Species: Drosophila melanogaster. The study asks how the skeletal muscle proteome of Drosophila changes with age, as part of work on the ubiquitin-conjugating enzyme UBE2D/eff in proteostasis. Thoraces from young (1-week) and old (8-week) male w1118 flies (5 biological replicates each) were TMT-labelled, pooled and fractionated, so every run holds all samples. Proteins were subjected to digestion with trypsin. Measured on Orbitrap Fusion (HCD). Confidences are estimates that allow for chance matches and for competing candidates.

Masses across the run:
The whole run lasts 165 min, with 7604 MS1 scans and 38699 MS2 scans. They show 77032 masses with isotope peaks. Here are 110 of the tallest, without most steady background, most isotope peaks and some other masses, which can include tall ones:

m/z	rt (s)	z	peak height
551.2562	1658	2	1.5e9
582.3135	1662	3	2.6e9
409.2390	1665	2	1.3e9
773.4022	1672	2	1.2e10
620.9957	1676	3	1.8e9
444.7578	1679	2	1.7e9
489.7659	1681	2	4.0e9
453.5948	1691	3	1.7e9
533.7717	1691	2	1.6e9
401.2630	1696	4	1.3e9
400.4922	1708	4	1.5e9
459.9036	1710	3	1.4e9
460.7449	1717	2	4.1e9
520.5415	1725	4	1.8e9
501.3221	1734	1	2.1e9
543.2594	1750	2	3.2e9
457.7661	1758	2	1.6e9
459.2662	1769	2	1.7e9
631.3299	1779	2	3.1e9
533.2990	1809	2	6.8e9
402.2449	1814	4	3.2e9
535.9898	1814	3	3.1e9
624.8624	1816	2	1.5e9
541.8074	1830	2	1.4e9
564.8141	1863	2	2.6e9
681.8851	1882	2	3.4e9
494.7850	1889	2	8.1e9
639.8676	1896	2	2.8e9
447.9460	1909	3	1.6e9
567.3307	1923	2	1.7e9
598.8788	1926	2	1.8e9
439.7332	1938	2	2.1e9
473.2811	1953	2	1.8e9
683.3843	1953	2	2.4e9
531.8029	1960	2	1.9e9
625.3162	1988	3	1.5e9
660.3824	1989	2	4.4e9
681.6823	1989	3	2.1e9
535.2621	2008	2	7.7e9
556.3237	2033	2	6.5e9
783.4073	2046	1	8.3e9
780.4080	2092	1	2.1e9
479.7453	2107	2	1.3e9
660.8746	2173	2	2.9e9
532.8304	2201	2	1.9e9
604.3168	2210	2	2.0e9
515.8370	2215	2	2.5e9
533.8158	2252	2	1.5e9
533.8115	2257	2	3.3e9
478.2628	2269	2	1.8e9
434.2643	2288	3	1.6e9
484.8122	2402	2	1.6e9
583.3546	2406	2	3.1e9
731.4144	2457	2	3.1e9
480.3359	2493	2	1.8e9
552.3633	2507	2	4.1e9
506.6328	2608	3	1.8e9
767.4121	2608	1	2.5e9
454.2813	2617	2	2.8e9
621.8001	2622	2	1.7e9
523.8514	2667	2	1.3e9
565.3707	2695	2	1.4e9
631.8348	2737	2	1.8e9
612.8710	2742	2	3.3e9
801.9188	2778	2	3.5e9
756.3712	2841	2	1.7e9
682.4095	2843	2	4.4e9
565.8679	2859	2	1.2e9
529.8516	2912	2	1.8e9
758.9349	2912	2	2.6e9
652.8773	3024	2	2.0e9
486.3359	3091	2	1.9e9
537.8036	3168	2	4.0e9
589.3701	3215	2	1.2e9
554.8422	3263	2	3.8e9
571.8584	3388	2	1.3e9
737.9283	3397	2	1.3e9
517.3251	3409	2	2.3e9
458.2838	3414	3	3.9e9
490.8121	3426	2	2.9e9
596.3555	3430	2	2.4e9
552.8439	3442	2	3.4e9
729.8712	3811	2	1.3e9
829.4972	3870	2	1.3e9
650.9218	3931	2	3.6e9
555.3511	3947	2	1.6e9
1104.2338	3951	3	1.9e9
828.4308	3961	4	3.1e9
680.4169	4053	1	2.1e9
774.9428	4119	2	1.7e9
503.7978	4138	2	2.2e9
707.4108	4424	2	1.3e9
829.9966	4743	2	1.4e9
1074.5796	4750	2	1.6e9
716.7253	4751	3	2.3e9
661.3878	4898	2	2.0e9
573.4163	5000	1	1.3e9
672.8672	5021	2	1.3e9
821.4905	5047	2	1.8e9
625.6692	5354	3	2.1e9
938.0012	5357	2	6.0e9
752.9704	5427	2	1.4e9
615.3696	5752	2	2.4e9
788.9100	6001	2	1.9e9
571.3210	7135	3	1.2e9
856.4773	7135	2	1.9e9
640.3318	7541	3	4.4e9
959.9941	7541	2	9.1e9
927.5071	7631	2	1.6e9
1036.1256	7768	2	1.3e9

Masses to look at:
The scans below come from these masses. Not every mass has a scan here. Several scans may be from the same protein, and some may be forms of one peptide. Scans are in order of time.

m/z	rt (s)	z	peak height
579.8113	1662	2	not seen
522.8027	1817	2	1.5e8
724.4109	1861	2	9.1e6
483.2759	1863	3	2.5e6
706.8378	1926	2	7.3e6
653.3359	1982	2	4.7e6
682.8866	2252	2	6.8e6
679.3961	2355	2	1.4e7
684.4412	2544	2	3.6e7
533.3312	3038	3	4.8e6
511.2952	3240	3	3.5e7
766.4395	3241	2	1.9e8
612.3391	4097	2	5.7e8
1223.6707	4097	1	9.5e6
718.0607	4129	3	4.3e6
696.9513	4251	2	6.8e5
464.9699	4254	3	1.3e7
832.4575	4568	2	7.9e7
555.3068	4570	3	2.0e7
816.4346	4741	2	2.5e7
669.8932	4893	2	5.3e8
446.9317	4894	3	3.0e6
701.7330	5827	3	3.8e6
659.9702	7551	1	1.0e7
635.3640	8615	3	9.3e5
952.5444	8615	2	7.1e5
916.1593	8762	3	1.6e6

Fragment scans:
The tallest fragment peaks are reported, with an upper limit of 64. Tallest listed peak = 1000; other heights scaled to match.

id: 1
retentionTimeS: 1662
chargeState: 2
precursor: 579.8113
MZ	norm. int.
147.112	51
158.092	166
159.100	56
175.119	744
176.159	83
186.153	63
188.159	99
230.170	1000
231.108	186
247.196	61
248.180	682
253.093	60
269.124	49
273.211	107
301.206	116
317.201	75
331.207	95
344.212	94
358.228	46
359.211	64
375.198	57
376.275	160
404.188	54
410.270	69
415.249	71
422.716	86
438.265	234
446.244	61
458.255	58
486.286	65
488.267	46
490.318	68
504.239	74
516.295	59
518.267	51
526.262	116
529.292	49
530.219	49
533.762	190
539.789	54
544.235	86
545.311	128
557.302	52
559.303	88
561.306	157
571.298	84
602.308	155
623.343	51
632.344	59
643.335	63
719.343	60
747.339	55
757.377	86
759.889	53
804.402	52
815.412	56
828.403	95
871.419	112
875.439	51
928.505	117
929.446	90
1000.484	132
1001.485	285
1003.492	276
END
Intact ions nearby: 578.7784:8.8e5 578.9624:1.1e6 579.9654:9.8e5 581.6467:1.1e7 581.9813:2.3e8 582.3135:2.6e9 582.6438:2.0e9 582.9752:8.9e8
Fragment matches: 175.119 (y(1)), 815.412 (y(8)), 344.212 (b(1)), 458.255 (b(2)), 529.292 (b(3)), 643.335 (b(5)), 757.377 (b(6)), 871.419 (b(7)), 158.092 (y(1)-NH3), 571.298 (precursor-NH3++), 230.170 (intact tag)
Sequence: (tmt)-NNAGGNNLR
P(correct): 99%
Other candidates: n/a
From: AT27578p (rin, Q9VFT4)

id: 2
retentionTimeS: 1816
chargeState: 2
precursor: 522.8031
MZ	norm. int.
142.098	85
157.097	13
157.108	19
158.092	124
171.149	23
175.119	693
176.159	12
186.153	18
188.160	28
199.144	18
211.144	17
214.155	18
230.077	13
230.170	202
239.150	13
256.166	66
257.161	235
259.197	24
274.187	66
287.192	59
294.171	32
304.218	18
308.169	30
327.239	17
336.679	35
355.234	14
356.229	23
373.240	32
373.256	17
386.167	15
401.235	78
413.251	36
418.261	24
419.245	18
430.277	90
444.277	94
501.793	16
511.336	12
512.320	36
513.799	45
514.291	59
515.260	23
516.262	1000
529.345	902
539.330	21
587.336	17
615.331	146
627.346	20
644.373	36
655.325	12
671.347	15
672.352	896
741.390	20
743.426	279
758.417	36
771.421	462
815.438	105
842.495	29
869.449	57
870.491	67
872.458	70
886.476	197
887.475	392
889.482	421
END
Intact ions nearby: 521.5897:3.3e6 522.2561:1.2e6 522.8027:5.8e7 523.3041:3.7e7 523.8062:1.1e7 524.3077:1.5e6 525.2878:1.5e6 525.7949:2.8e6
Fragment matches: 175.119 (y(1)), 274.187 (y(2)), 373.256 (y(3)), 430.277 (y(4)), 529.345 (y(5)), 644.373 (y(6)), 758.417 (y(7)), 287.192 (b(1)), 401.235 (b(2)), 516.262 (b(3)), 615.331 (b(4)), 672.352 (b(5)), 771.421 (b(6)), 870.491 (b(7)), 157.108 (y(1)-H2O), 158.092 (y(1)-NH3), 257.161 (y(2)-NH3), 356.229 (y(3)-NH3), 413.251 (y(4)-NH3), 512.320 (y(5)-NH3), 627.346 (y(6)-NH3), 741.390 (y(7)-NH3), 655.325 (b(5)-NH3), 259.197 (a(1)), 373.240 (a(2)), 587.336 (a(4)), 743.426 (a(6)), 842.495 (a(7)), 513.799 (precursor-H2O++), 514.291 (precursor-NH3++), 157.097 (internal VG), 171.149 (internal VV-CO), 199.144 (internal VV), 230.077 (internal ND), 256.166 (internal VGV), 355.234 (internal VGVV), 386.167 (internal NDVG), 230.170 (intact tag)
Sequence: (tmt)-GNDVGVVR
P(correct): 99%
Other candidates: n/a
From: FI21236p1 (rump, Q9VHC7)

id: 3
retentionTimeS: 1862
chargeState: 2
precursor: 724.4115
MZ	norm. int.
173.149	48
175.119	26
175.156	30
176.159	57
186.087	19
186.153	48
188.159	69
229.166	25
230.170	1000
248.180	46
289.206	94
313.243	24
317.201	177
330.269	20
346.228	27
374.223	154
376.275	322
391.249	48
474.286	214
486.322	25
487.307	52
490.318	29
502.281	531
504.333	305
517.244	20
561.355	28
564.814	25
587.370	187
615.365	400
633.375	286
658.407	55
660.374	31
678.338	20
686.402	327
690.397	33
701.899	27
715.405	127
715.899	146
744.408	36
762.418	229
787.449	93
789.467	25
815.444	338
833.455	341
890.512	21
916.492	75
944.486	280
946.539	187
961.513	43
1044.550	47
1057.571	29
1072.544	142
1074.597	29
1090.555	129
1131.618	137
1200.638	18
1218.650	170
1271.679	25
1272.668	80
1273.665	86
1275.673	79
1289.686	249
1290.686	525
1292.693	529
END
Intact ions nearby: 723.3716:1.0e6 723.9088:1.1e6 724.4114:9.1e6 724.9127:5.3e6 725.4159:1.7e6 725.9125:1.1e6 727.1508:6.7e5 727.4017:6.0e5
Fragment matches: 376.275 (y(1)), 504.333 (y(2)), 633.375 (y(3)), 762.418 (y(4)), 833.455 (y(5)), 946.539 (y(6)), 1074.597 (y(7)), 1131.618 (y(8)), 317.201 (b(1)), 374.223 (b(2)), 502.281 (b(3)), 615.365 (b(4)), 686.402 (b(5)), 815.444 (b(6)), 944.486 (b(7)), 1072.544 (b(8)), 486.322 (y(2)-H2O), 487.307 (y(2)-NH3), 744.408 (y(4)-H2O), 1057.571 (y(7)-NH3), 289.206 (a(1)), 346.228 (a(2)), 474.286 (a(3)), 587.370 (a(4)), 658.407 (a(5)), 787.449 (a(6)), 916.492 (a(7)), 1044.550 (a(8)), 715.405 (precursor-H2O++), 715.899 (precursor-NH3++), 186.087 (internal GQ), 230.170 (intact tag)
Sequence: (tmt)-SGQLAEEQK(tmt)
P(correct): 99%
Other candidates: n/a
From: Lipid scramblase CLPTM1L (Dmel\CG4332, Q9VYG3)

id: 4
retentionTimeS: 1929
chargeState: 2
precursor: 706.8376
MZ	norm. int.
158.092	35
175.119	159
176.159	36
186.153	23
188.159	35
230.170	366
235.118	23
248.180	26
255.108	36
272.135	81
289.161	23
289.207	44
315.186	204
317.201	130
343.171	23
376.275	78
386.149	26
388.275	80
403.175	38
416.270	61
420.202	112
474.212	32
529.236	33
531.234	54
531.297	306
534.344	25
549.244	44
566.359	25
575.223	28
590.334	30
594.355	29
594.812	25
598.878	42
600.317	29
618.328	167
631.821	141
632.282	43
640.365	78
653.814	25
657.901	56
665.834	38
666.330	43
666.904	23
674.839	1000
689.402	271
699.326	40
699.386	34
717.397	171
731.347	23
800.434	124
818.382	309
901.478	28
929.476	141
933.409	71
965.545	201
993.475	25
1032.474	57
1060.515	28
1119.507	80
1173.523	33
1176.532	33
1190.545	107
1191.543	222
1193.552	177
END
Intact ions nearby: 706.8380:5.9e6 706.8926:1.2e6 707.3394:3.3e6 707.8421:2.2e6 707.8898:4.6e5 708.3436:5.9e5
Fragment matches: 175.119 (y(1)), 289.161 (y(2)), 420.202 (y(3)), 549.244 (y(4)), 317.201 (b(1)), 416.270 (b(2)), 531.297 (b(3)), 618.328 (b(4)), 717.397 (b(5)), 993.475 (b(7)), 158.092 (y(1)-NH3), 272.135 (y(2)-NH3), 403.175 (y(3)-NH3), 531.234 (y(4)-H2O), 632.282 (y(5)-CH4SO), 731.347 (y(6)-CH4SO), 818.382 (y(7)-CH4SO), 933.409 (y(8)-CH4SO), 1032.474 (y(9)-CH4SO), 600.317 (b(4)-H2O), 699.386 (b(5)-H2O), 800.434 (b(6)-CH4SO), 929.476 (b(7)-CH4SO), 1060.515 (b(8)-CH4SO), 289.207 (a(1)), 388.275 (a(2)), 590.334 (a(4)), 689.402 (a(5)), 674.839 (precursor-CH4SO++), 230.170 (intact tag)
Sequence: (tmt)-SVDSVM(ox)EMNR
P(correct): 99%
Other candidates: n/a
From: Disks large 1 tumor suppressor protein (dlg1, P31007)

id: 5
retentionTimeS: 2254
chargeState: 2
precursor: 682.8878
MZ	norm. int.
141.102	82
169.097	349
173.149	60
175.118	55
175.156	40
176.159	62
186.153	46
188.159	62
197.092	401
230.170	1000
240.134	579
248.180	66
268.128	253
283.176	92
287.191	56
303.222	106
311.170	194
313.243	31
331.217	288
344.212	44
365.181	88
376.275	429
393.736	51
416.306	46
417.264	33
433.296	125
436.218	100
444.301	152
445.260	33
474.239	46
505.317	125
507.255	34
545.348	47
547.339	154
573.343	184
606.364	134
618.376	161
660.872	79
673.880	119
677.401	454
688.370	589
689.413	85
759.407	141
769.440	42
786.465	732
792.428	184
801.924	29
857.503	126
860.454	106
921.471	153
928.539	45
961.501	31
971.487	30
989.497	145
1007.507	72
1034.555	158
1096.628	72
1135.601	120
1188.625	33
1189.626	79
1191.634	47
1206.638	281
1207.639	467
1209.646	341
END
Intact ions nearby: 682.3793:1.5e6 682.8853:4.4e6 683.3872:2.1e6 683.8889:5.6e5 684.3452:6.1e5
Fragment matches: 376.275 (y(1)), 505.317 (y(2)), 606.364 (y(3)), 677.401 (y(4)), 792.428 (y(5)), 921.471 (y(6)), 1034.555 (y(7)), 331.217 (b(1)), 444.301 (b(2)), 573.343 (b(3)), 688.370 (b(4)), 759.407 (b(5)), 860.454 (b(6)), 989.497 (b(7)), 971.487 (b(7)-H2O), 303.222 (a(1)), 416.306 (a(2)), 545.348 (a(3)), 961.501 (a(7)), 673.880 (precursor-H2O++), 230.170 (intact tag)
Sequence: (tmt)-TLEDATEK(tmt)
P(correct): 99%
Other candidates: n/a
From: Conserved oligomeric Golgi complex subunit 4 (Cog4, Q95TN4)

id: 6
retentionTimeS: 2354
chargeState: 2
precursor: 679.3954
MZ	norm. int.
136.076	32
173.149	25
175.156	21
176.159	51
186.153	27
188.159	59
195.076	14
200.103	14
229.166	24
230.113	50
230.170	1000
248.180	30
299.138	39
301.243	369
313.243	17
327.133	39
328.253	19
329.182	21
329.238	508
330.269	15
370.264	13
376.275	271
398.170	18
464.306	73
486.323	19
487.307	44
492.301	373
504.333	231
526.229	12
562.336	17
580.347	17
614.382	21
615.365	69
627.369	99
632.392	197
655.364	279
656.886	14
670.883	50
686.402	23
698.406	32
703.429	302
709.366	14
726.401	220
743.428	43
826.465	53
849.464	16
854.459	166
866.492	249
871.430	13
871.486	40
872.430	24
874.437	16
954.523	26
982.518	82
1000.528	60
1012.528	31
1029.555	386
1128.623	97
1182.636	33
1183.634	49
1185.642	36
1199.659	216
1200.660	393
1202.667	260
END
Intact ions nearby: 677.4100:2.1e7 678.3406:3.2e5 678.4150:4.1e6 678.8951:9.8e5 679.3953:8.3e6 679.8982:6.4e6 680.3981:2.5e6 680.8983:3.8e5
Fragment matches: 376.275 (y(1)), 504.333 (y(2)), 632.392 (y(3)), 703.429 (y(4)), 866.492 (y(5)), 1029.555 (y(6)), 329.238 (b(1)), 492.301 (b(2)), 655.364 (b(3)), 726.401 (b(4)), 854.459 (b(5)), 982.518 (b(6)), 486.323 (y(2)-H2O), 487.307 (y(2)-NH3), 614.382 (y(3)-H2O), 615.365 (y(3)-NH3), 686.402 (y(4)-NH3), 849.464 (y(5)-NH3), 1012.528 (y(6)-NH3), 301.243 (a(1)), 464.306 (a(2)), 627.369 (a(3)), 698.406 (a(4)), 826.465 (a(5)), 954.523 (a(6)), 670.883 (precursor-NH3++), 200.103 (internal AQ), 299.138 (internal YY-CO), 327.133 (internal YY), 398.170 (internal YYA), 526.229 (internal YYAQ), 136.076 (Y immonium), 230.170 (intact tag)
Sequence: (tmt)-VYYAQQK(tmt)
P(correct): 99%
Other candidates: n/a
From: Angiotensin-converting enzyme (Ance-4-RA, E1NZB7)

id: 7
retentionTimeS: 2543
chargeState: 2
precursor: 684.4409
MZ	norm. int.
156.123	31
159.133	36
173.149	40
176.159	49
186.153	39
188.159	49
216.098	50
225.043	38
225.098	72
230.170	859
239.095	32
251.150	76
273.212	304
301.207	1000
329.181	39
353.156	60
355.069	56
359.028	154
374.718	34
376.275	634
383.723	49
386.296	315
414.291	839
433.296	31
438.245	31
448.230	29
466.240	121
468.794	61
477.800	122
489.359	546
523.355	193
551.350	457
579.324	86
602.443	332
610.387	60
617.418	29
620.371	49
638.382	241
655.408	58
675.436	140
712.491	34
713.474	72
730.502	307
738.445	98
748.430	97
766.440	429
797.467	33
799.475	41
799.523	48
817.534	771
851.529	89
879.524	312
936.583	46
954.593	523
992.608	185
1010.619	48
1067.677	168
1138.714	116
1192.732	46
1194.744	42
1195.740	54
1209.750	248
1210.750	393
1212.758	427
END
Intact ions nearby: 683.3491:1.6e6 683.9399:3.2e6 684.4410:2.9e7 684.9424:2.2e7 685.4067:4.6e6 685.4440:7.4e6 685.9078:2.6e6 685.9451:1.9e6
Fragment matches: 376.275 (y(1)), 489.359 (y(2)), 602.443 (y(3)), 730.502 (y(4)), 817.534 (y(5)), 1067.677 (y(7)), 301.207 (b(1)), 551.350 (b(3)), 638.382 (b(4)), 766.440 (b(5)), 383.723 (b(5)++), 879.524 (b(6)), 992.608 (b(7)), 712.491 (y(4)-H2O), 713.474 (y(4)-NH3), 799.523 (y(5)-H2O), 620.371 (b(4)-H2O), 748.430 (b(5)-H2O), 374.718 (b(5)-H2O++), 273.212 (a(1)), 523.355 (a(3)), 610.387 (a(4)), 738.445 (a(5)), 851.529 (a(6)), 675.436 (precursor-H2O++), 216.098 (internal SQ), 251.150 (internal HI), 329.181 (internal ISQ), 466.240 (internal HISQ), 230.170 (intact tag)
Sequence: (tmt)-AHISQIIK(tmt)
P(correct): 70%
Other candidates: (tmt)-AHSIQIIK(tmt) [5%]; other [25%]
These differ by one swap of neighbours.

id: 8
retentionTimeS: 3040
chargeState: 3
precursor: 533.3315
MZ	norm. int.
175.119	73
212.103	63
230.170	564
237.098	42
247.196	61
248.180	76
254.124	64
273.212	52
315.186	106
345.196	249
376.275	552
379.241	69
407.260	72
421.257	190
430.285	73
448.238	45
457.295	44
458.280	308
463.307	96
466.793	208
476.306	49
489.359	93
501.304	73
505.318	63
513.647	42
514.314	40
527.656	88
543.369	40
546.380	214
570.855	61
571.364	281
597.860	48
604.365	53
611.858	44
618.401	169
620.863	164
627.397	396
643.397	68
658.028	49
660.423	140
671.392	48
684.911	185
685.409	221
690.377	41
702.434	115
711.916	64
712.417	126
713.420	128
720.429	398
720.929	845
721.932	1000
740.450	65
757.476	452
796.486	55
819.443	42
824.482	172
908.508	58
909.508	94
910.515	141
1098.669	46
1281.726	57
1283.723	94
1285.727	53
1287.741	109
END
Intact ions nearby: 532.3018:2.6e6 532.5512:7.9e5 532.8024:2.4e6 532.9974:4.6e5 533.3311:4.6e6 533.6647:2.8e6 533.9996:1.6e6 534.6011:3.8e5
Fragment matches: 376.275 (y(1)), 489.359 (y(2)), 546.380 (y(3)), 660.423 (y(4)), 757.476 (y(5)), 379.241 (y(5)++), 457.295 (y(6)++), 514.314 (y(7)++), 570.855 (y(8)++), 627.397 (y(9)++), 345.196 (b(1)), 458.280 (b(2)), 571.364 (b(3)), 685.409 (b(4)), 421.257 (b(5)++), 611.858 (b(9)++), 643.397 (y(4)-NH3), 740.450 (y(5)-NH3), 824.482 (b(5)-NH3), 430.285 (a(2)), 543.369 (a(3)), 527.656 (precursor-NH3+++), 230.170 (intact tag)
Sequence: (tmt)-DLLNRPNGLK(tmt)
P(correct): 99%
Other candidates: n/a
From: Proteasome-associated protein ECM29 homolog (CG8858, Q9V677)

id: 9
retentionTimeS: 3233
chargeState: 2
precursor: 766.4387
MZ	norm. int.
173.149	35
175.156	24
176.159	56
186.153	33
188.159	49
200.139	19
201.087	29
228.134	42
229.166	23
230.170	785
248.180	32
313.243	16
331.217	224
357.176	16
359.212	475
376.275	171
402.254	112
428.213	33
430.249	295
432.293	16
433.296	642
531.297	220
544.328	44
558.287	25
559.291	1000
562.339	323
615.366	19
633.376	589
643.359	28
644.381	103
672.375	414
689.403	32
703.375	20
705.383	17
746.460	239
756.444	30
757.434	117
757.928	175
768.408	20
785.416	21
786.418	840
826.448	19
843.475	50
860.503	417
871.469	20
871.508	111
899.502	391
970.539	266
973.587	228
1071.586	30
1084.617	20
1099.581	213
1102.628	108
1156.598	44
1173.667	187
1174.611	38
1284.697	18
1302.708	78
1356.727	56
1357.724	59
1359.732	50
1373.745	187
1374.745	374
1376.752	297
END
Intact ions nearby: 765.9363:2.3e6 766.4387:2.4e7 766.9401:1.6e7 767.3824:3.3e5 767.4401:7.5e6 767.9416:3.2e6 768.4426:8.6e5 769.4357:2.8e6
Fragment matches: 376.275 (y(1)), 433.296 (y(2)), 562.339 (y(3)), 633.376 (y(4)), 746.460 (y(5)), 860.503 (y(6)), 973.587 (y(7)), 1102.628 (y(8)), 1173.667 (y(9)), 359.212 (b(1)), 430.249 (b(2)), 559.291 (b(3)), 672.375 (b(4)), 786.418 (b(5)), 899.502 (b(6)), 970.539 (b(7)), 1099.581 (b(8)), 1156.598 (b(9)), 544.328 (y(3)-H2O), 615.366 (y(4)-H2O), 843.475 (y(6)-NH3), 1084.617 (y(8)-H2O), 768.408 (b(5)-H2O), 331.217 (a(1)), 402.254 (a(2)), 531.297 (a(3)), 644.381 (a(4)), 871.508 (a(6)), 1071.586 (a(8)), 757.434 (precursor-H2O++), 757.928 (precursor-NH3++), 200.139 (internal IN-CO), 201.087 (internal AE), 228.134 (internal IN), 357.176 (internal EIN), 428.213 (internal AEIN), 230.170 (intact tag)
Sequence: (tmt)-EAEINIAEGK(tmt)
P(correct): 99%
Other candidates: n/a
From: SD03319p (Stoml2, Q8T3K9)

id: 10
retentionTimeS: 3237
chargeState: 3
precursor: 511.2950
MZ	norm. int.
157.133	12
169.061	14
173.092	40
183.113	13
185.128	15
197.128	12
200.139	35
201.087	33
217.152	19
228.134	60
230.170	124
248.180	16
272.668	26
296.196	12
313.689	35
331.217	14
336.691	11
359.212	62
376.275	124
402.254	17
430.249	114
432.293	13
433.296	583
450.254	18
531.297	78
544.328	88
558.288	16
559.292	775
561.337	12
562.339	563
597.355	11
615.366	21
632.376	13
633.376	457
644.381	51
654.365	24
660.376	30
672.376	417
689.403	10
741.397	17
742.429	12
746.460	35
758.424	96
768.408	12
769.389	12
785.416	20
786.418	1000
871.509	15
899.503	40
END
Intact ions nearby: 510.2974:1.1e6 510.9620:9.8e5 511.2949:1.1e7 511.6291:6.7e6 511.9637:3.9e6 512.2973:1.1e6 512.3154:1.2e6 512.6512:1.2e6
Same neutral mass as scan 9, at another charge and at about the same time. Recurring here: scan 9's b(4), b(5), b(6), y(1), y(2), y(3), y(4) and y(5).
Fragment matches: 376.275 (y(1)), 433.296 (y(2)), 217.152 (y(2)++), 562.339 (y(3)), 633.376 (y(4)), 746.460 (y(5)), 359.212 (b(1)), 430.249 (b(2)), 559.292 (b(3)), 672.376 (b(4)), 786.418 (b(5)), 899.503 (b(6)), 544.328 (y(3)-H2O), 272.668 (y(3)-H2O++), 615.366 (y(4)-H2O), 654.365 (b(4)-H2O), 768.408 (b(5)-H2O), 769.389 (b(5)-NH3), 331.217 (a(1)), 402.254 (a(2)), 531.297 (a(3)), 644.381 (a(4)), 758.424 (a(5)), 871.509 (a(6)), 157.133 (internal IA-CO), 173.092 (internal AE-CO), 185.128 (internal IA), 200.139 (internal IN-CO), 201.087 (internal AE), 228.134 (internal IN), 230.170 (intact tag)
Sequence: (tmt)-EAEINIAEGK(tmt)
P(correct): 99%
Other candidates: n/a
From: SD03319p (Stoml2, Q8T3K9)

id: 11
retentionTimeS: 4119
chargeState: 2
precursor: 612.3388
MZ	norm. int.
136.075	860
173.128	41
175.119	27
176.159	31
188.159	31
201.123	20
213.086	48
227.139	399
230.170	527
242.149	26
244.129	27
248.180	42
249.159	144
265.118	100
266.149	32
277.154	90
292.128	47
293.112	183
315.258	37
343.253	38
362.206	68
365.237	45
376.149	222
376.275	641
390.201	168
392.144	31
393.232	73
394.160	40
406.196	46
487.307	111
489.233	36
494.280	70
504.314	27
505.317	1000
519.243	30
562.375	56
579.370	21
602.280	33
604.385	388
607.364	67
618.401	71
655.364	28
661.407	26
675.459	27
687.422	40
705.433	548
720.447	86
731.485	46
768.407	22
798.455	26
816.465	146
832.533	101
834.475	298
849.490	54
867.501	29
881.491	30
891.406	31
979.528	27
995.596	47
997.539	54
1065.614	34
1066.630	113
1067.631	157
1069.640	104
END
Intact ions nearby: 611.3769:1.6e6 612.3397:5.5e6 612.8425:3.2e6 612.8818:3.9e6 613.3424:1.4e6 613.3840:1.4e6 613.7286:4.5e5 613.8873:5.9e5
Fragment matches: 376.275 (y(1)), 505.317 (y(2)), 604.385 (y(3)), 705.433 (y(4)), 834.475 (y(5)), 997.539 (y(6)), 227.139 (b(2)), 390.201 (b(3)), 519.243 (b(4)), 487.307 (y(2)-H2O), 687.422 (y(4)-H2O), 816.465 (y(5)-H2O), 979.528 (y(6)-H2O), 602.280 (b(5)-H2O), 362.206 (a(3)), 173.128 (internal TV-CO), 201.123 (internal TV), 249.159 (internal LY-CO), 265.118 (internal YE-CO), 277.154 (internal LY), 293.112 (internal YE), 376.149 (internal YET-H2O), 394.160 (internal YET), 406.196 (internal LYE), 136.075 (Y immonium), 230.170 (intact tag)
Sequence: (ac)-ALYETVEK(tmt)
P(correct): 99%
Other candidates: n/a
From: Inorganic pyrophosphatase (Nurf-38, O77460)

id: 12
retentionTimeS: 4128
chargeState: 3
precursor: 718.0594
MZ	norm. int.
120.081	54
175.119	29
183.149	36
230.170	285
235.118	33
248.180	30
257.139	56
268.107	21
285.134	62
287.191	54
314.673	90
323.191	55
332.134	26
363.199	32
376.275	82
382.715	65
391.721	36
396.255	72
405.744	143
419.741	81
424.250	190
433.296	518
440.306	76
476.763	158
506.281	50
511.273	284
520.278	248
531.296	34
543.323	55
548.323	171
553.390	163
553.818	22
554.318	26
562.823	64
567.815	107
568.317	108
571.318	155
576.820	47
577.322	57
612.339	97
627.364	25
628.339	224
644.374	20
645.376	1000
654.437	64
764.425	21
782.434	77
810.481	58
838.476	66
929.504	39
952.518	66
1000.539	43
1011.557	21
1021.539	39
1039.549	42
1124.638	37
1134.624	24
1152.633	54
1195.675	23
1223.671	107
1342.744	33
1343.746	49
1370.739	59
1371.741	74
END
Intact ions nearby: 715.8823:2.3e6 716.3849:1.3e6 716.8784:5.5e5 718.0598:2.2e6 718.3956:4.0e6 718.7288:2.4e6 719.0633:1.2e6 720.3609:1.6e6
Fragment matches: 376.275 (y(1)), 433.296 (y(2)), 548.323 (y(3)), 645.376 (y(4)), 323.191 (y(4)++), 782.434 (y(5)), 391.721 (y(5)++), 929.504 (y(6)), 1000.539 (y(7)), 287.191 (b(1)), 424.250 (b(2)), 571.318 (b(3)), 628.339 (b(4)), 314.673 (b(4)++), 363.199 (b(5)++), 838.476 (b(6)), 419.741 (b(6)++), 952.518 (b(7)), 476.763 (b(7)++), 1039.549 (b(8)), 520.278 (b(8)++), 1152.633 (b(9)), 576.820 (b(9)++), 1223.671 (b(10)), 612.339 (b(10)++), 1370.739 (b(11)), 531.296 (y(3)-NH3), 627.364 (y(4)-H2O), 764.425 (y(5)-H2O), 382.715 (y(5)-H2O++), 1021.539 (b(8)-H2O), 511.273 (b(8)-H2O++), 1134.624 (b(9)-H2O), 567.815 (b(9)-H2O++), 396.255 (a(2)), 543.323 (a(3)), 810.481 (a(6)), 1011.557 (a(8)), 1124.638 (a(9)), 1195.675 (a(10)), 1342.744 (a(11)), 235.118 (internal HP), 257.139 (internal HF-CO), 285.134 (internal HF), 120.081 (F immonium), 230.170 (intact tag), 568.317 (b(9)-H2O++ isotope), 577.322 (b(9)++ isotope), 1343.746 (a(11) isotope), 1371.741 (b(11) isotope)
Sequence: (tmt)-GHFGPINSLAFHPDGK(tmt)
P(correct): 99%
Other candidates: n/a
From: Eukaryotic translation initiation factor 3 subunit I (eIF3i, O02195)

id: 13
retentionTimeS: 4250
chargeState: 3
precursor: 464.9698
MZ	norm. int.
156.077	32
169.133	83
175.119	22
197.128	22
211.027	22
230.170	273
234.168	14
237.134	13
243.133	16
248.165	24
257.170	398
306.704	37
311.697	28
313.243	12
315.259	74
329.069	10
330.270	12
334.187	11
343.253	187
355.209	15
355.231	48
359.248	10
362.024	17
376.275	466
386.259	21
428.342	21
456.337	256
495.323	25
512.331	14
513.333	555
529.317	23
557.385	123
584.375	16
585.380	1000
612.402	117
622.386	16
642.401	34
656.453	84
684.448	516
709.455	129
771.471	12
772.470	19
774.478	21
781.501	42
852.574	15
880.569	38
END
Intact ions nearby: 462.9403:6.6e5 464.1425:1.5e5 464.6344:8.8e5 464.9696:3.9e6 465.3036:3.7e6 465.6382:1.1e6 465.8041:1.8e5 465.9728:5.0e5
Fragment matches: 376.275 (y(1)), 513.333 (y(2)), 257.170 (y(2)++), 612.402 (y(3)), 306.704 (y(3)++), 709.455 (y(4)), 355.231 (y(4)++), 343.253 (b(1)), 456.337 (b(2)), 585.380 (b(3)), 684.448 (b(4)), 781.501 (b(5)), 880.569 (b(6)), 359.248 (y(1)-NH3), 495.323 (y(2)-H2O), 315.259 (a(1)), 428.342 (a(2)), 557.385 (a(3)), 656.453 (a(4)), 852.574 (a(6)), 169.133 (internal VP-CO), 197.128 (internal VP), 237.134 (internal VH), 243.133 (internal LE), 334.187 (internal PVH), 230.170 (intact tag)
Sequence: (tmt)-ILEVPVHK(tmt)
P(correct): 99%
Other candidates: n/a
From: Angiotensin-converting enzyme (Ance-4-RA, E1NZB7)

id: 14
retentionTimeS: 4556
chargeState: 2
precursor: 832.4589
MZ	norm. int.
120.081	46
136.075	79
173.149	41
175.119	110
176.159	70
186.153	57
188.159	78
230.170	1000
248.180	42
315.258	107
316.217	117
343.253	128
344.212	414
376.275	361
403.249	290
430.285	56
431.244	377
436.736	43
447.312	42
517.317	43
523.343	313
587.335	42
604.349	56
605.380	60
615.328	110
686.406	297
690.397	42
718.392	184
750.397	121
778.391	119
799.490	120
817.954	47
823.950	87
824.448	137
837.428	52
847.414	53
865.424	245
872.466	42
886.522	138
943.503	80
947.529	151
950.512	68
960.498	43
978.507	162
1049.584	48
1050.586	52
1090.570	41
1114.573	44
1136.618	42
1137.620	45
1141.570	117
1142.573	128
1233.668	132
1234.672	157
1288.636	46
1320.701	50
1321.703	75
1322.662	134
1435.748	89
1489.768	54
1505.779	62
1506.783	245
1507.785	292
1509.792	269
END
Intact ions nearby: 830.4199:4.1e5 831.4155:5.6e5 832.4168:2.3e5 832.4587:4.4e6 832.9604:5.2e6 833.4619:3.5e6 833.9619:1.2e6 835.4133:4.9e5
Fragment matches: 376.275 (y(1)), 523.343 (y(2)), 686.406 (y(3)), 799.490 (y(4)), 886.522 (y(5)), 1049.584 (y(6)), 1136.618 (y(7)), 1233.668 (y(8)), 1320.701 (y(9)), 344.212 (b(1)), 431.244 (b(2)), 615.328 (b(4)), 778.391 (b(5)), 865.424 (b(6)), 978.507 (b(7)), 1141.570 (b(8)), 1288.636 (b(9)), 847.414 (b(6)-H2O), 960.498 (b(7)-H2O), 316.217 (a(1)), 403.249 (a(2)), 587.335 (a(4)), 750.397 (a(5)), 837.428 (a(6)), 950.512 (a(7)), 823.950 (precursor-NH3++), 120.081 (F immonium), 136.075 (Y immonium), 230.170 (intact tag), 824.448 (precursor-NH3++ isotope), 1050.586 (y(6) isotope), 1137.620 (y(7) isotope), 1142.573 (b(8) isotope), 1234.672 (y(8) isotope), 1321.703 (y(9) isotope)
Sequence: (tmt)-NSPSYSLYFK(tmt)
P(correct): 99%
Other candidates: n/a
From: Inorganic pyrophosphatase (Nurf-38, O77460)
Likely also present: (tmt)-LSSSNPGAFTLSVR [z=2] - 175.119 (y(1)), 430.285 (b(2)), 517.317 (b(3)), 604.349 (b(4)), 718.392 (b(5)), 872.466 (b(7)), 943.503 (b(8)), 947.529 (y(9)), 1090.570 (b(9)), 1322.662 (y(13))

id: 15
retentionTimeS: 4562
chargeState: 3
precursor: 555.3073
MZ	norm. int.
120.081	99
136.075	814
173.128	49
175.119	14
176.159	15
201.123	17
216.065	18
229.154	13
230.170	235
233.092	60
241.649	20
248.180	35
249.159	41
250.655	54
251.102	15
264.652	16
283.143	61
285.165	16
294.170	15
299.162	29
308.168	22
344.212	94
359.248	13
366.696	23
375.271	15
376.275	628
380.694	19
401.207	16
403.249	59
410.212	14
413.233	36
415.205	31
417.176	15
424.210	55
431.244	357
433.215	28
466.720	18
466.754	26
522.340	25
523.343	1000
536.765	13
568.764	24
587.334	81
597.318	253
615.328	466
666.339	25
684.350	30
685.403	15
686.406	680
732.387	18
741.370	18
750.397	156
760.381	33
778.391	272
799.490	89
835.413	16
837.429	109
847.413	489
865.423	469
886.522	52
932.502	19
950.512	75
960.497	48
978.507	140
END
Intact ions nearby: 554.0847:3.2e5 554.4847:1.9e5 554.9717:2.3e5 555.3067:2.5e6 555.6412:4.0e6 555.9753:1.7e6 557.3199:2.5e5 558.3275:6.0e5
Same neutral mass as scan 14, at another charge and at about the same time. Shared peaks include that scan's b(5), b(6), b(7), y(1), y(2), y(3), y(4) and y(5).
Fragment matches: 376.275 (y(1)), 523.343 (y(2)), 686.406 (y(3)), 799.490 (y(4)), 886.522 (y(5)), 344.212 (b(1)), 431.244 (b(2)), 615.328 (b(4)), 778.391 (b(5)), 865.423 (b(6)), 978.507 (b(7)), 359.248 (y(1)-NH3), 413.233 (b(2)-H2O), 597.318 (b(4)-H2O), 760.381 (b(5)-H2O), 847.413 (b(6)-H2O), 960.497 (b(7)-H2O), 403.249 (a(2)), 587.334 (a(4)), 750.397 (a(5)), 837.429 (a(6)), 950.512 (a(7)), 173.128 (internal SL-CO), 201.123 (internal SL), 233.092 (internal SY-H2O), 251.102 (internal SY), 120.081 (F immonium), 136.075 (Y immonium), 230.170 (intact tag)
Sequence: (tmt)-NSPSYSLYFK(tmt)
P(correct): 99%
Other candidates: n/a
From: Inorganic pyrophosphatase (Nurf-38, O77460)

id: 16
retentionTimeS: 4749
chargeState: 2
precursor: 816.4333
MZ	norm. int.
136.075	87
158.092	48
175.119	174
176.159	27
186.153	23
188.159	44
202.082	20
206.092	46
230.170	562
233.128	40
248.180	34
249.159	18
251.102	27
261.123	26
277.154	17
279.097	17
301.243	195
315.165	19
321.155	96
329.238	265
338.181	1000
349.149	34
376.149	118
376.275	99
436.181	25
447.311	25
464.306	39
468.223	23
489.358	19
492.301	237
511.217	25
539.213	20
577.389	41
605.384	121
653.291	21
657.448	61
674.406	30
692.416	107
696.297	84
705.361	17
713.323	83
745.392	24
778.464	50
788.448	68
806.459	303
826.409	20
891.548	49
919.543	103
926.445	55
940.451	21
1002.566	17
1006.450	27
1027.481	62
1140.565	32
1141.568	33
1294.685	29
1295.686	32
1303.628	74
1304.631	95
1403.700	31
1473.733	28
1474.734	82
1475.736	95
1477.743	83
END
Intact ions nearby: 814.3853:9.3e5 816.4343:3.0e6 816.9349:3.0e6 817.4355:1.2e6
Fragment matches: 175.119 (y(1)), 338.181 (y(2)), 713.323 (y(5)), 826.409 (y(6)), 940.451 (y(7)), 1027.481 (y(8)), 1140.565 (y(9)), 1303.628 (y(10)), 329.238 (b(1)), 492.301 (b(2)), 605.384 (b(3)), 692.416 (b(4)), 806.459 (b(5)), 919.543 (b(6)), 1294.685 (b(9)), 158.092 (y(1)-NH3), 321.155 (y(2)-NH3), 436.181 (y(3)-NH3), 696.297 (y(5)-NH3), 674.406 (b(4)-H2O), 788.448 (b(5)-H2O), 301.243 (a(1)), 464.306 (a(2)), 577.389 (a(3)), 778.464 (a(5)), 891.548 (a(6)), 202.082 (internal SN), 233.128 (internal PY-CO), 249.159 (internal YI-CO), 251.102 (internal YD-CO), 261.123 (internal PY), 277.154 (internal YI), 279.097 (internal YD), 315.165 (internal ISN), 376.149 (internal PYD), 539.213 (internal PYDY), 136.075 (Y immonium), 230.170 (intact tag), 1141.568 (y(9) isotope), 1295.686 (b(9) isotope), 1304.631 (y(10) isotope)
Sequence: (tmt)-VYISNIPYDYR
P(correct): 99%
Other candidates: n/a
From: FI21236p1 (rump, Q9VHC7)

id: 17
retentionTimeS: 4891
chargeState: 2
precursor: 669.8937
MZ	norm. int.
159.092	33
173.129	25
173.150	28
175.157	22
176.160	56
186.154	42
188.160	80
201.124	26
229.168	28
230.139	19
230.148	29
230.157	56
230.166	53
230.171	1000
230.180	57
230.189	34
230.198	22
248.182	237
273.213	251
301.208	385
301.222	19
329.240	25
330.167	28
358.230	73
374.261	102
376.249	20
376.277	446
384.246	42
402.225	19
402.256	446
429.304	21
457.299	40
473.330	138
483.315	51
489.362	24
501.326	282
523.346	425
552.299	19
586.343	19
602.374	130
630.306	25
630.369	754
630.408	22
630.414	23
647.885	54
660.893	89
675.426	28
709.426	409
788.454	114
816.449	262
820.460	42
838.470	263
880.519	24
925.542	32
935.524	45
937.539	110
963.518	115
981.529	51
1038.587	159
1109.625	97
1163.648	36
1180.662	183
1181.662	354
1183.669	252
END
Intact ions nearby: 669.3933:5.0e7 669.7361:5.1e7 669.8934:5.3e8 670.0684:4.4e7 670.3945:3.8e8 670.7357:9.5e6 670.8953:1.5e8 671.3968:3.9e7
Fragment matches: 376.277 (y(1)), 523.346 (y(2)), 709.426 (y(3)), 838.470 (y(4)), 937.539 (y(5)), 1038.587 (y(6)), 301.208 (b(1)), 402.256 (b(2)), 501.326 (b(3)), 630.369 (b(4)), 816.449 (b(5)), 963.518 (b(6)), 820.460 (y(4)-H2O), 384.246 (b(2)-H2O), 483.315 (b(3)-H2O), 273.213 (a(1)), 374.261 (a(2)), 473.330 (a(3)), 602.374 (a(4)), 788.454 (a(5)), 935.524 (a(6)), 660.893 (precursor-H2O++), 173.129 (internal TV-CO), 201.124 (internal TV), 330.167 (internal TVE), 159.092 (W immonium), 230.171 (intact tag)
Sequence: (tmt)-ATVEWFK(tmt)
P(correct): 99%
Other candidates: n/a
From: Inorganic pyrophosphatase (Nurf-38, O77460)

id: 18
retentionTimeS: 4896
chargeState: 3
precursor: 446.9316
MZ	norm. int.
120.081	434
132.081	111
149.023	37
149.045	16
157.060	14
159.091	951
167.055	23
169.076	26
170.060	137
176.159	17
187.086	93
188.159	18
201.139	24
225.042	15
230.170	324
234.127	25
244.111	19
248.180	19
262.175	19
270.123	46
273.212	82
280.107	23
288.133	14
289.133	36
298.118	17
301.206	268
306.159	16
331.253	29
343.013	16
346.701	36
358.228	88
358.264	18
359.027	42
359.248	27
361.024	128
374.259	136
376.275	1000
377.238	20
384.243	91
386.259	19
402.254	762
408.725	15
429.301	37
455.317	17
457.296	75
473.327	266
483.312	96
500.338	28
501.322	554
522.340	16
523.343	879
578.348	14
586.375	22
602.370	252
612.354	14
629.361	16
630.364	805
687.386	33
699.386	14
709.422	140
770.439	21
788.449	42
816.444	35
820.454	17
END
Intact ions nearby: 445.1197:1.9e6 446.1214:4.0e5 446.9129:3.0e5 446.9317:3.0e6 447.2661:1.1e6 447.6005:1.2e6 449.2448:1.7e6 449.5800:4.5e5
Same neutral mass as scan 17, in a different charge state and at about the same time. Shared peaks include scan 17's b(1), b(2), b(3), b(4), b(5), y(1), y(2) and y(3).
Fragment matches: 376.275 (y(1)), 523.343 (y(2)), 262.175 (y(2)++), 709.422 (y(3)), 301.206 (b(1)), 402.254 (b(2)), 501.322 (b(3)), 630.364 (b(4)), 816.444 (b(5)), 358.264 (y(1)-H2O), 359.248 (y(1)-NH3), 346.701 (y(3)-NH3++), 820.454 (y(4)-H2O), 384.243 (b(2)-H2O), 483.312 (b(3)-H2O), 612.354 (b(4)-H2O), 273.212 (a(1)), 374.259 (a(2)), 473.327 (a(3)), 602.370 (a(4)), 788.449 (a(5)), 120.081 (F immonium), 159.091 (W immonium), 230.170 (intact tag)
Sequence: (tmt)-ATVEWFK(tmt)
P(correct): 99%
Other candidates: n/a
From: Inorganic pyrophosphatase (Nurf-38, O77460)

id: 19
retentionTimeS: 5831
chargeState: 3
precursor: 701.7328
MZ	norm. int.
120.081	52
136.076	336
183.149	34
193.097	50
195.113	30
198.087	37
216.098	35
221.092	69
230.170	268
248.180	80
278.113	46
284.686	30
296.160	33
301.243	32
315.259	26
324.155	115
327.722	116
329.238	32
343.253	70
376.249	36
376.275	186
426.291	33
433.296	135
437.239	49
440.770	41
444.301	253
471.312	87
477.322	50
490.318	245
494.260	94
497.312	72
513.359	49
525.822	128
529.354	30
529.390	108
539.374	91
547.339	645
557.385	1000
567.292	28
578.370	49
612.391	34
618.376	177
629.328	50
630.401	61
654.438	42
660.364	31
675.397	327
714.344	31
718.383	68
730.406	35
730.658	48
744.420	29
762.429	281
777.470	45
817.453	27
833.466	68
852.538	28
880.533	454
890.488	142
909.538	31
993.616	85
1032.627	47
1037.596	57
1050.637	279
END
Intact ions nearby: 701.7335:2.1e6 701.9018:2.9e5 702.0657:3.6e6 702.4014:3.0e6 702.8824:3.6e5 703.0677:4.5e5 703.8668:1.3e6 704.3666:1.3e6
Fragment matches: 376.275 (y(1)), 433.296 (y(2)), 490.318 (y(3)), 547.339 (y(4)), 618.376 (y(5)), 675.397 (y(6)), 762.429 (y(7)), 833.466 (y(8)), 890.488 (y(9)), 343.253 (b(1)), 444.301 (b(2)), 557.385 (b(3)), 654.438 (b(4)), 880.533 (b(6)), 993.616 (b(7)), 1050.637 (b(8)), 744.420 (y(7)-H2O), 437.239 (y(9)-NH3++), 426.291 (b(2)-H2O), 539.374 (b(3)-H2O), 1032.627 (b(8)-H2O), 315.259 (a(1)), 529.390 (a(3)), 852.538 (a(6)), 193.097 (internal GY-CO), 195.113 (internal PP), 198.087 (internal GAS-H2O), 216.098 (internal GAS), 221.092 (internal GY), 278.113 (internal GYG), 324.155 (internal PPE), 494.260 (internal PPELG), 136.076 (Y immonium), 230.170 (intact tag)
Sequence: (tmt)-LTIPPELGYGASGAGGGK(tmt)
P(correct): 99%
Other candidates: n/a
From: peptidylprolyl isomerase (Dmel\CG14715, Q9VGK3)

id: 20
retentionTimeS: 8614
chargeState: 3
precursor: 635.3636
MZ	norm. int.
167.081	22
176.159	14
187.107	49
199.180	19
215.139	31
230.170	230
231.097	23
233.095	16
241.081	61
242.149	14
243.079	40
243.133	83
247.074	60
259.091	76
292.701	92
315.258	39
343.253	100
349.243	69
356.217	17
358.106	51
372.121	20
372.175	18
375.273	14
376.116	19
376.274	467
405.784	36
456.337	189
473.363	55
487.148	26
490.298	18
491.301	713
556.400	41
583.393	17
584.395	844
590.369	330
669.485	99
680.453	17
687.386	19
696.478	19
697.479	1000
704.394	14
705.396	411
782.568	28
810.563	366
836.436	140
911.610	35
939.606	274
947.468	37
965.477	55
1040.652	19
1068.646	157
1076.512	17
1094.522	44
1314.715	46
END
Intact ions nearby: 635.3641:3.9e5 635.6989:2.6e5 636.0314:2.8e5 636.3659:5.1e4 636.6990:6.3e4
Fragment matches: 376.274 (y(1)), 491.301 (y(2)), 590.369 (y(3)), 705.396 (y(4)), 836.436 (y(5)), 965.477 (y(6)), 1094.522 (y(7)), 343.253 (b(1)), 456.337 (b(2)), 584.395 (b(3)), 697.479 (b(4)), 810.563 (b(5)), 939.606 (b(6)), 1068.646 (b(7)), 1314.715 (b(9)), 687.386 (y(4)-H2O), 947.468 (y(6)-H2O), 1076.512 (y(7)-H2O), 680.453 (b(4)-NH3), 315.258 (a(1)), 556.400 (a(3)), 669.485 (a(4)), 782.568 (a(5)), 911.610 (a(6)), 1040.652 (a(7)), 215.139 (internal LE-CO), 231.097 (internal EE-CO), 241.081 (internal EE-H2O), 242.149 (internal LQ), 243.133 (internal LE), 247.074 (internal MD), 259.091 (internal EE), 356.217 (internal LLE), 358.106 (internal EMD-H2O), 372.175 (internal LEE), 376.116 (internal EMD), 230.170 (intact tag)
Sequence: (tmt)-LLQLLEEMDVDK(tmt)
P(correct): 99%
Other candidates: n/a
From: Nuclear pore complex protein Nup205 (Nup205, Q8IQV9)

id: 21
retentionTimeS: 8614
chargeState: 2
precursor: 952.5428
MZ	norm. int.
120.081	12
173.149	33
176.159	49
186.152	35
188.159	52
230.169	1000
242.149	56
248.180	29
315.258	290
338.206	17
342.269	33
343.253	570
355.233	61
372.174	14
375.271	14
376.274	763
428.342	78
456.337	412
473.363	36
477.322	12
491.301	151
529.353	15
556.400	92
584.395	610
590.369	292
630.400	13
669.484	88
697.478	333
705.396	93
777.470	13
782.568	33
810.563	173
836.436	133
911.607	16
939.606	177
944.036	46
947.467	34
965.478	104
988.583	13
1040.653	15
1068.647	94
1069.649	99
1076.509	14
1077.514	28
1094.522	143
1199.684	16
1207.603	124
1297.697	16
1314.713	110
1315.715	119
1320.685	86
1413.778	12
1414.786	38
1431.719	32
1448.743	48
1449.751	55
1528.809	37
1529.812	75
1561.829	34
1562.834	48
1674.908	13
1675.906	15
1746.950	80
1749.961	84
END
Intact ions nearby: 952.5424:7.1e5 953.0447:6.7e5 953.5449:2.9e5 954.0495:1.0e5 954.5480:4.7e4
The same neutral mass as scan 20, in a different charge state and at about the same time. The peaks in common include that scan's b(9), y(1), y(2), y(3), y(4), y(5), y(6) and y(7).
Fragment matches: 376.274 (y(1)), 491.301 (y(2)), 590.369 (y(3)), 705.396 (y(4)), 836.436 (y(5)), 965.478 (y(6)), 1094.522 (y(7)), 1207.603 (y(8)), 1320.685 (y(9)), 1448.743 (y(10)), 1561.829 (y(11)), 343.253 (b(1)), 456.337 (b(2)), 584.395 (b(3)), 697.478 (b(4)), 810.563 (b(5)), 939.606 (b(6)), 1068.647 (b(7)), 1199.684 (b(8)), 1314.713 (b(9)), 1413.778 (b(10)), 1528.809 (b(11)), 947.467 (y(6)-H2O), 1076.509 (y(7)-H2O), 1431.719 (y(10)-NH3), 1297.697 (b(9)-NH3), 315.258 (a(1)), 428.342 (a(2)), 556.400 (a(3)), 669.484 (a(4)), 782.568 (a(5)), 911.607 (a(6)), 1040.653 (a(7)), 944.036 (precursor-NH3++), 242.149 (internal LQ), 355.233 (internal LQL), 372.174 (internal LEE), 230.169 (intact tag), 1069.649 (b(7) isotope), 1315.715 (b(9) isotope), 1449.751 (y(10) isotope), 1562.834 (y(11) isotope)
Sequence: (tmt)-LLQLLEEMDVDK(tmt)
P(correct): 99%
Other candidates: n/a
From: Nuclear pore complex protein Nup205 (Nup205, Q8IQV9)

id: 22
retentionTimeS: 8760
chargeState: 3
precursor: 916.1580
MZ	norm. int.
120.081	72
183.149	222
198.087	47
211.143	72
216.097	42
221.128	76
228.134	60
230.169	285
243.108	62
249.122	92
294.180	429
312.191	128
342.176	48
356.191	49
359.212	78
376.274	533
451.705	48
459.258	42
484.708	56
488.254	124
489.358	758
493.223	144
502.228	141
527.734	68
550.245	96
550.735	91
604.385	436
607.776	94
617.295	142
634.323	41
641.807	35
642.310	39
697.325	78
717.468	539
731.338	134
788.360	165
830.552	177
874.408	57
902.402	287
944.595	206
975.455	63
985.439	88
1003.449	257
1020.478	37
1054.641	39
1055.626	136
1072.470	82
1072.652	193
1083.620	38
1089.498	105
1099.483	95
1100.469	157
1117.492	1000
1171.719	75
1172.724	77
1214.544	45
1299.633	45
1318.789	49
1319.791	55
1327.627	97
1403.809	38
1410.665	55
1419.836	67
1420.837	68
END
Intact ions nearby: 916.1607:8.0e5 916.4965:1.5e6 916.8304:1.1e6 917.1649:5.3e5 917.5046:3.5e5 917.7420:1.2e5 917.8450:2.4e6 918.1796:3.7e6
Fragment matches: 376.274 (y(1)), 489.358 (y(2)), 604.385 (y(3)), 717.468 (y(4)), 830.552 (y(5)), 944.595 (y(6)), 1072.652 (y(7)), 1171.719 (y(8)), 1318.789 (y(9)), 1419.836 (y(10)), 359.212 (b(1)), 488.254 (b(2)), 617.295 (b(3)), 731.338 (b(4)), 788.360 (b(5)), 902.402 (b(6)), 1003.449 (b(7)), 1117.492 (b(8)), 1214.544 (b(9)), 1327.627 (b(10)), 294.180 (y(3)-NH3++), 1054.641 (y(7)-H2O), 1055.626 (y(7)-NH3), 985.439 (b(7)-H2O), 1099.483 (b(8)-H2O), 1100.469 (b(8)-NH3), 1410.665 (b(11)-H2O), 874.408 (a(6)), 975.455 (a(7)), 1089.498 (a(8)), 1299.633 (a(10)), 183.149 (internal PI-CO), 198.087 (internal NT-H2O), 211.143 (internal PI), 216.097 (internal NT), 221.128 (internal TF-CO), 228.134 (internal VQ), 243.108 (internal QN), 249.122 (internal TF), 312.191 (internal PIT), 342.176 (internal VQN), 356.191 (internal QNL), 459.258 (internal PITF), 120.081 (F immonium), 230.169 (intact tag), 1172.724 (y(8) isotope), 1319.791 (y(9) isotope), 1420.837 (y(10) isotope)
Sequence: (tmt)-EEENGNTNPITFVQNLLDLK(tmt)
P(correct): 99%
Other candidates: n/a
From: Cullin 3, isoform F (Cul3, Q8IP45)

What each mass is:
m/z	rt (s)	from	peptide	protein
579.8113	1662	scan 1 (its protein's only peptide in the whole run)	(tmt)-NNAGGNNLR	rin (rests on one peptide)
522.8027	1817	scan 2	(tmt)-GNDVGVVR	rump
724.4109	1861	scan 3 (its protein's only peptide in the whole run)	(tmt)-SGQLAEEQK(tmt)	Lipid scramblase CLPTM1L (Q9VYG3) (rests on one peptide)
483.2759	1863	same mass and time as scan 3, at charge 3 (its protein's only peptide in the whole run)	(tmt)-SGQLAEEQK(tmt)	Lipid scramblase CLPTM1L (Q9VYG3) (rests on one peptide)
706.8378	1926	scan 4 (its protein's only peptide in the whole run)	(tmt)-SVDSVM(ox)EMNR	dlg1 (rests on one peptide)
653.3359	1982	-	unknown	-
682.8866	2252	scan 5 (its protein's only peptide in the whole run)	(tmt)-TLEDATEK(tmt)	Cog4 (rests on one peptide)
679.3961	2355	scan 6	(tmt)-VYYAQQK(tmt)	Ance-4-RA
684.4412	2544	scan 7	(tmt)-AHISQIIK(tmt) (uncertain)	-
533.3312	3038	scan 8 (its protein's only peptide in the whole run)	(tmt)-DLLNRPNGLK(tmt)	CG8858 (rests on one peptide)
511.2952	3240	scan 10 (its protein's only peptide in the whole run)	(tmt)-EAEINIAEGK(tmt)	Stoml2 (rests on one peptide)
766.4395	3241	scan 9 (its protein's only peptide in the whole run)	(tmt)-EAEINIAEGK(tmt)	Stoml2 (rests on one peptide)
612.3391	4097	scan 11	(ac)-ALYETVEK(tmt)	Nurf-38
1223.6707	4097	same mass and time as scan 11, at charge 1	(ac)-ALYETVEK(tmt)	Nurf-38
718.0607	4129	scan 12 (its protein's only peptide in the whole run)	(tmt)-GHFGPINSLAFHPDGK(tmt)	eIF3i (rests on one peptide)
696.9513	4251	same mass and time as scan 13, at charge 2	(tmt)-ILEVPVHK(tmt)	Ance-4-RA
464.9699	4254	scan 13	(tmt)-ILEVPVHK(tmt)	Ance-4-RA
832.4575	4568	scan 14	(tmt)-NSPSYSLYFK(tmt)	Nurf-38
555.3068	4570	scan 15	(tmt)-NSPSYSLYFK(tmt)	Nurf-38
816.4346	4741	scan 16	(tmt)-VYISNIPYDYR	rump
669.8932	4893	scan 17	(tmt)-ATVEWFK(tmt)	Nurf-38
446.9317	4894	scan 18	(tmt)-ATVEWFK(tmt)	Nurf-38
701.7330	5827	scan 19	(tmt)-LTIPPELGYGASGAGGGK(tmt)	peptidylprolyl isomerase (Q9VGK3)
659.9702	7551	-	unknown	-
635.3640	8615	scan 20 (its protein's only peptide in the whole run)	(tmt)-LLQLLEEMDVDK(tmt)	Nup205 (rests on one peptide)
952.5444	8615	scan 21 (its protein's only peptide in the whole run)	(tmt)-LLQLLEEMDVDK(tmt)	Nup205 (rests on one peptide)
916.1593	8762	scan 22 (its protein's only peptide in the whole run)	(tmt)-EEENGNTNPITFVQNLLDLK(tmt)	Cul3 (rests on one peptide)

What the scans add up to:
- Scans 2 and 16: 2 peptides of FI21236p1 (rump, Q9VHC7). These scans cover residues 59-69 and 596-603 of its 632 residues.
- Scans 6 and 13: 2 peptides of Angiotensin-converting enzyme (Ance-4-RA, E1NZB7). These scans cover residues 222-229 and 394-400 of its 629 residues.
- Scans 11, 14, 15, 17 and 18: 3 peptides of Inorganic pyrophosphatase (Nurf-38, O77460). These scans cover residues 50-57, 61-70 and 235-241 of its 338 residues.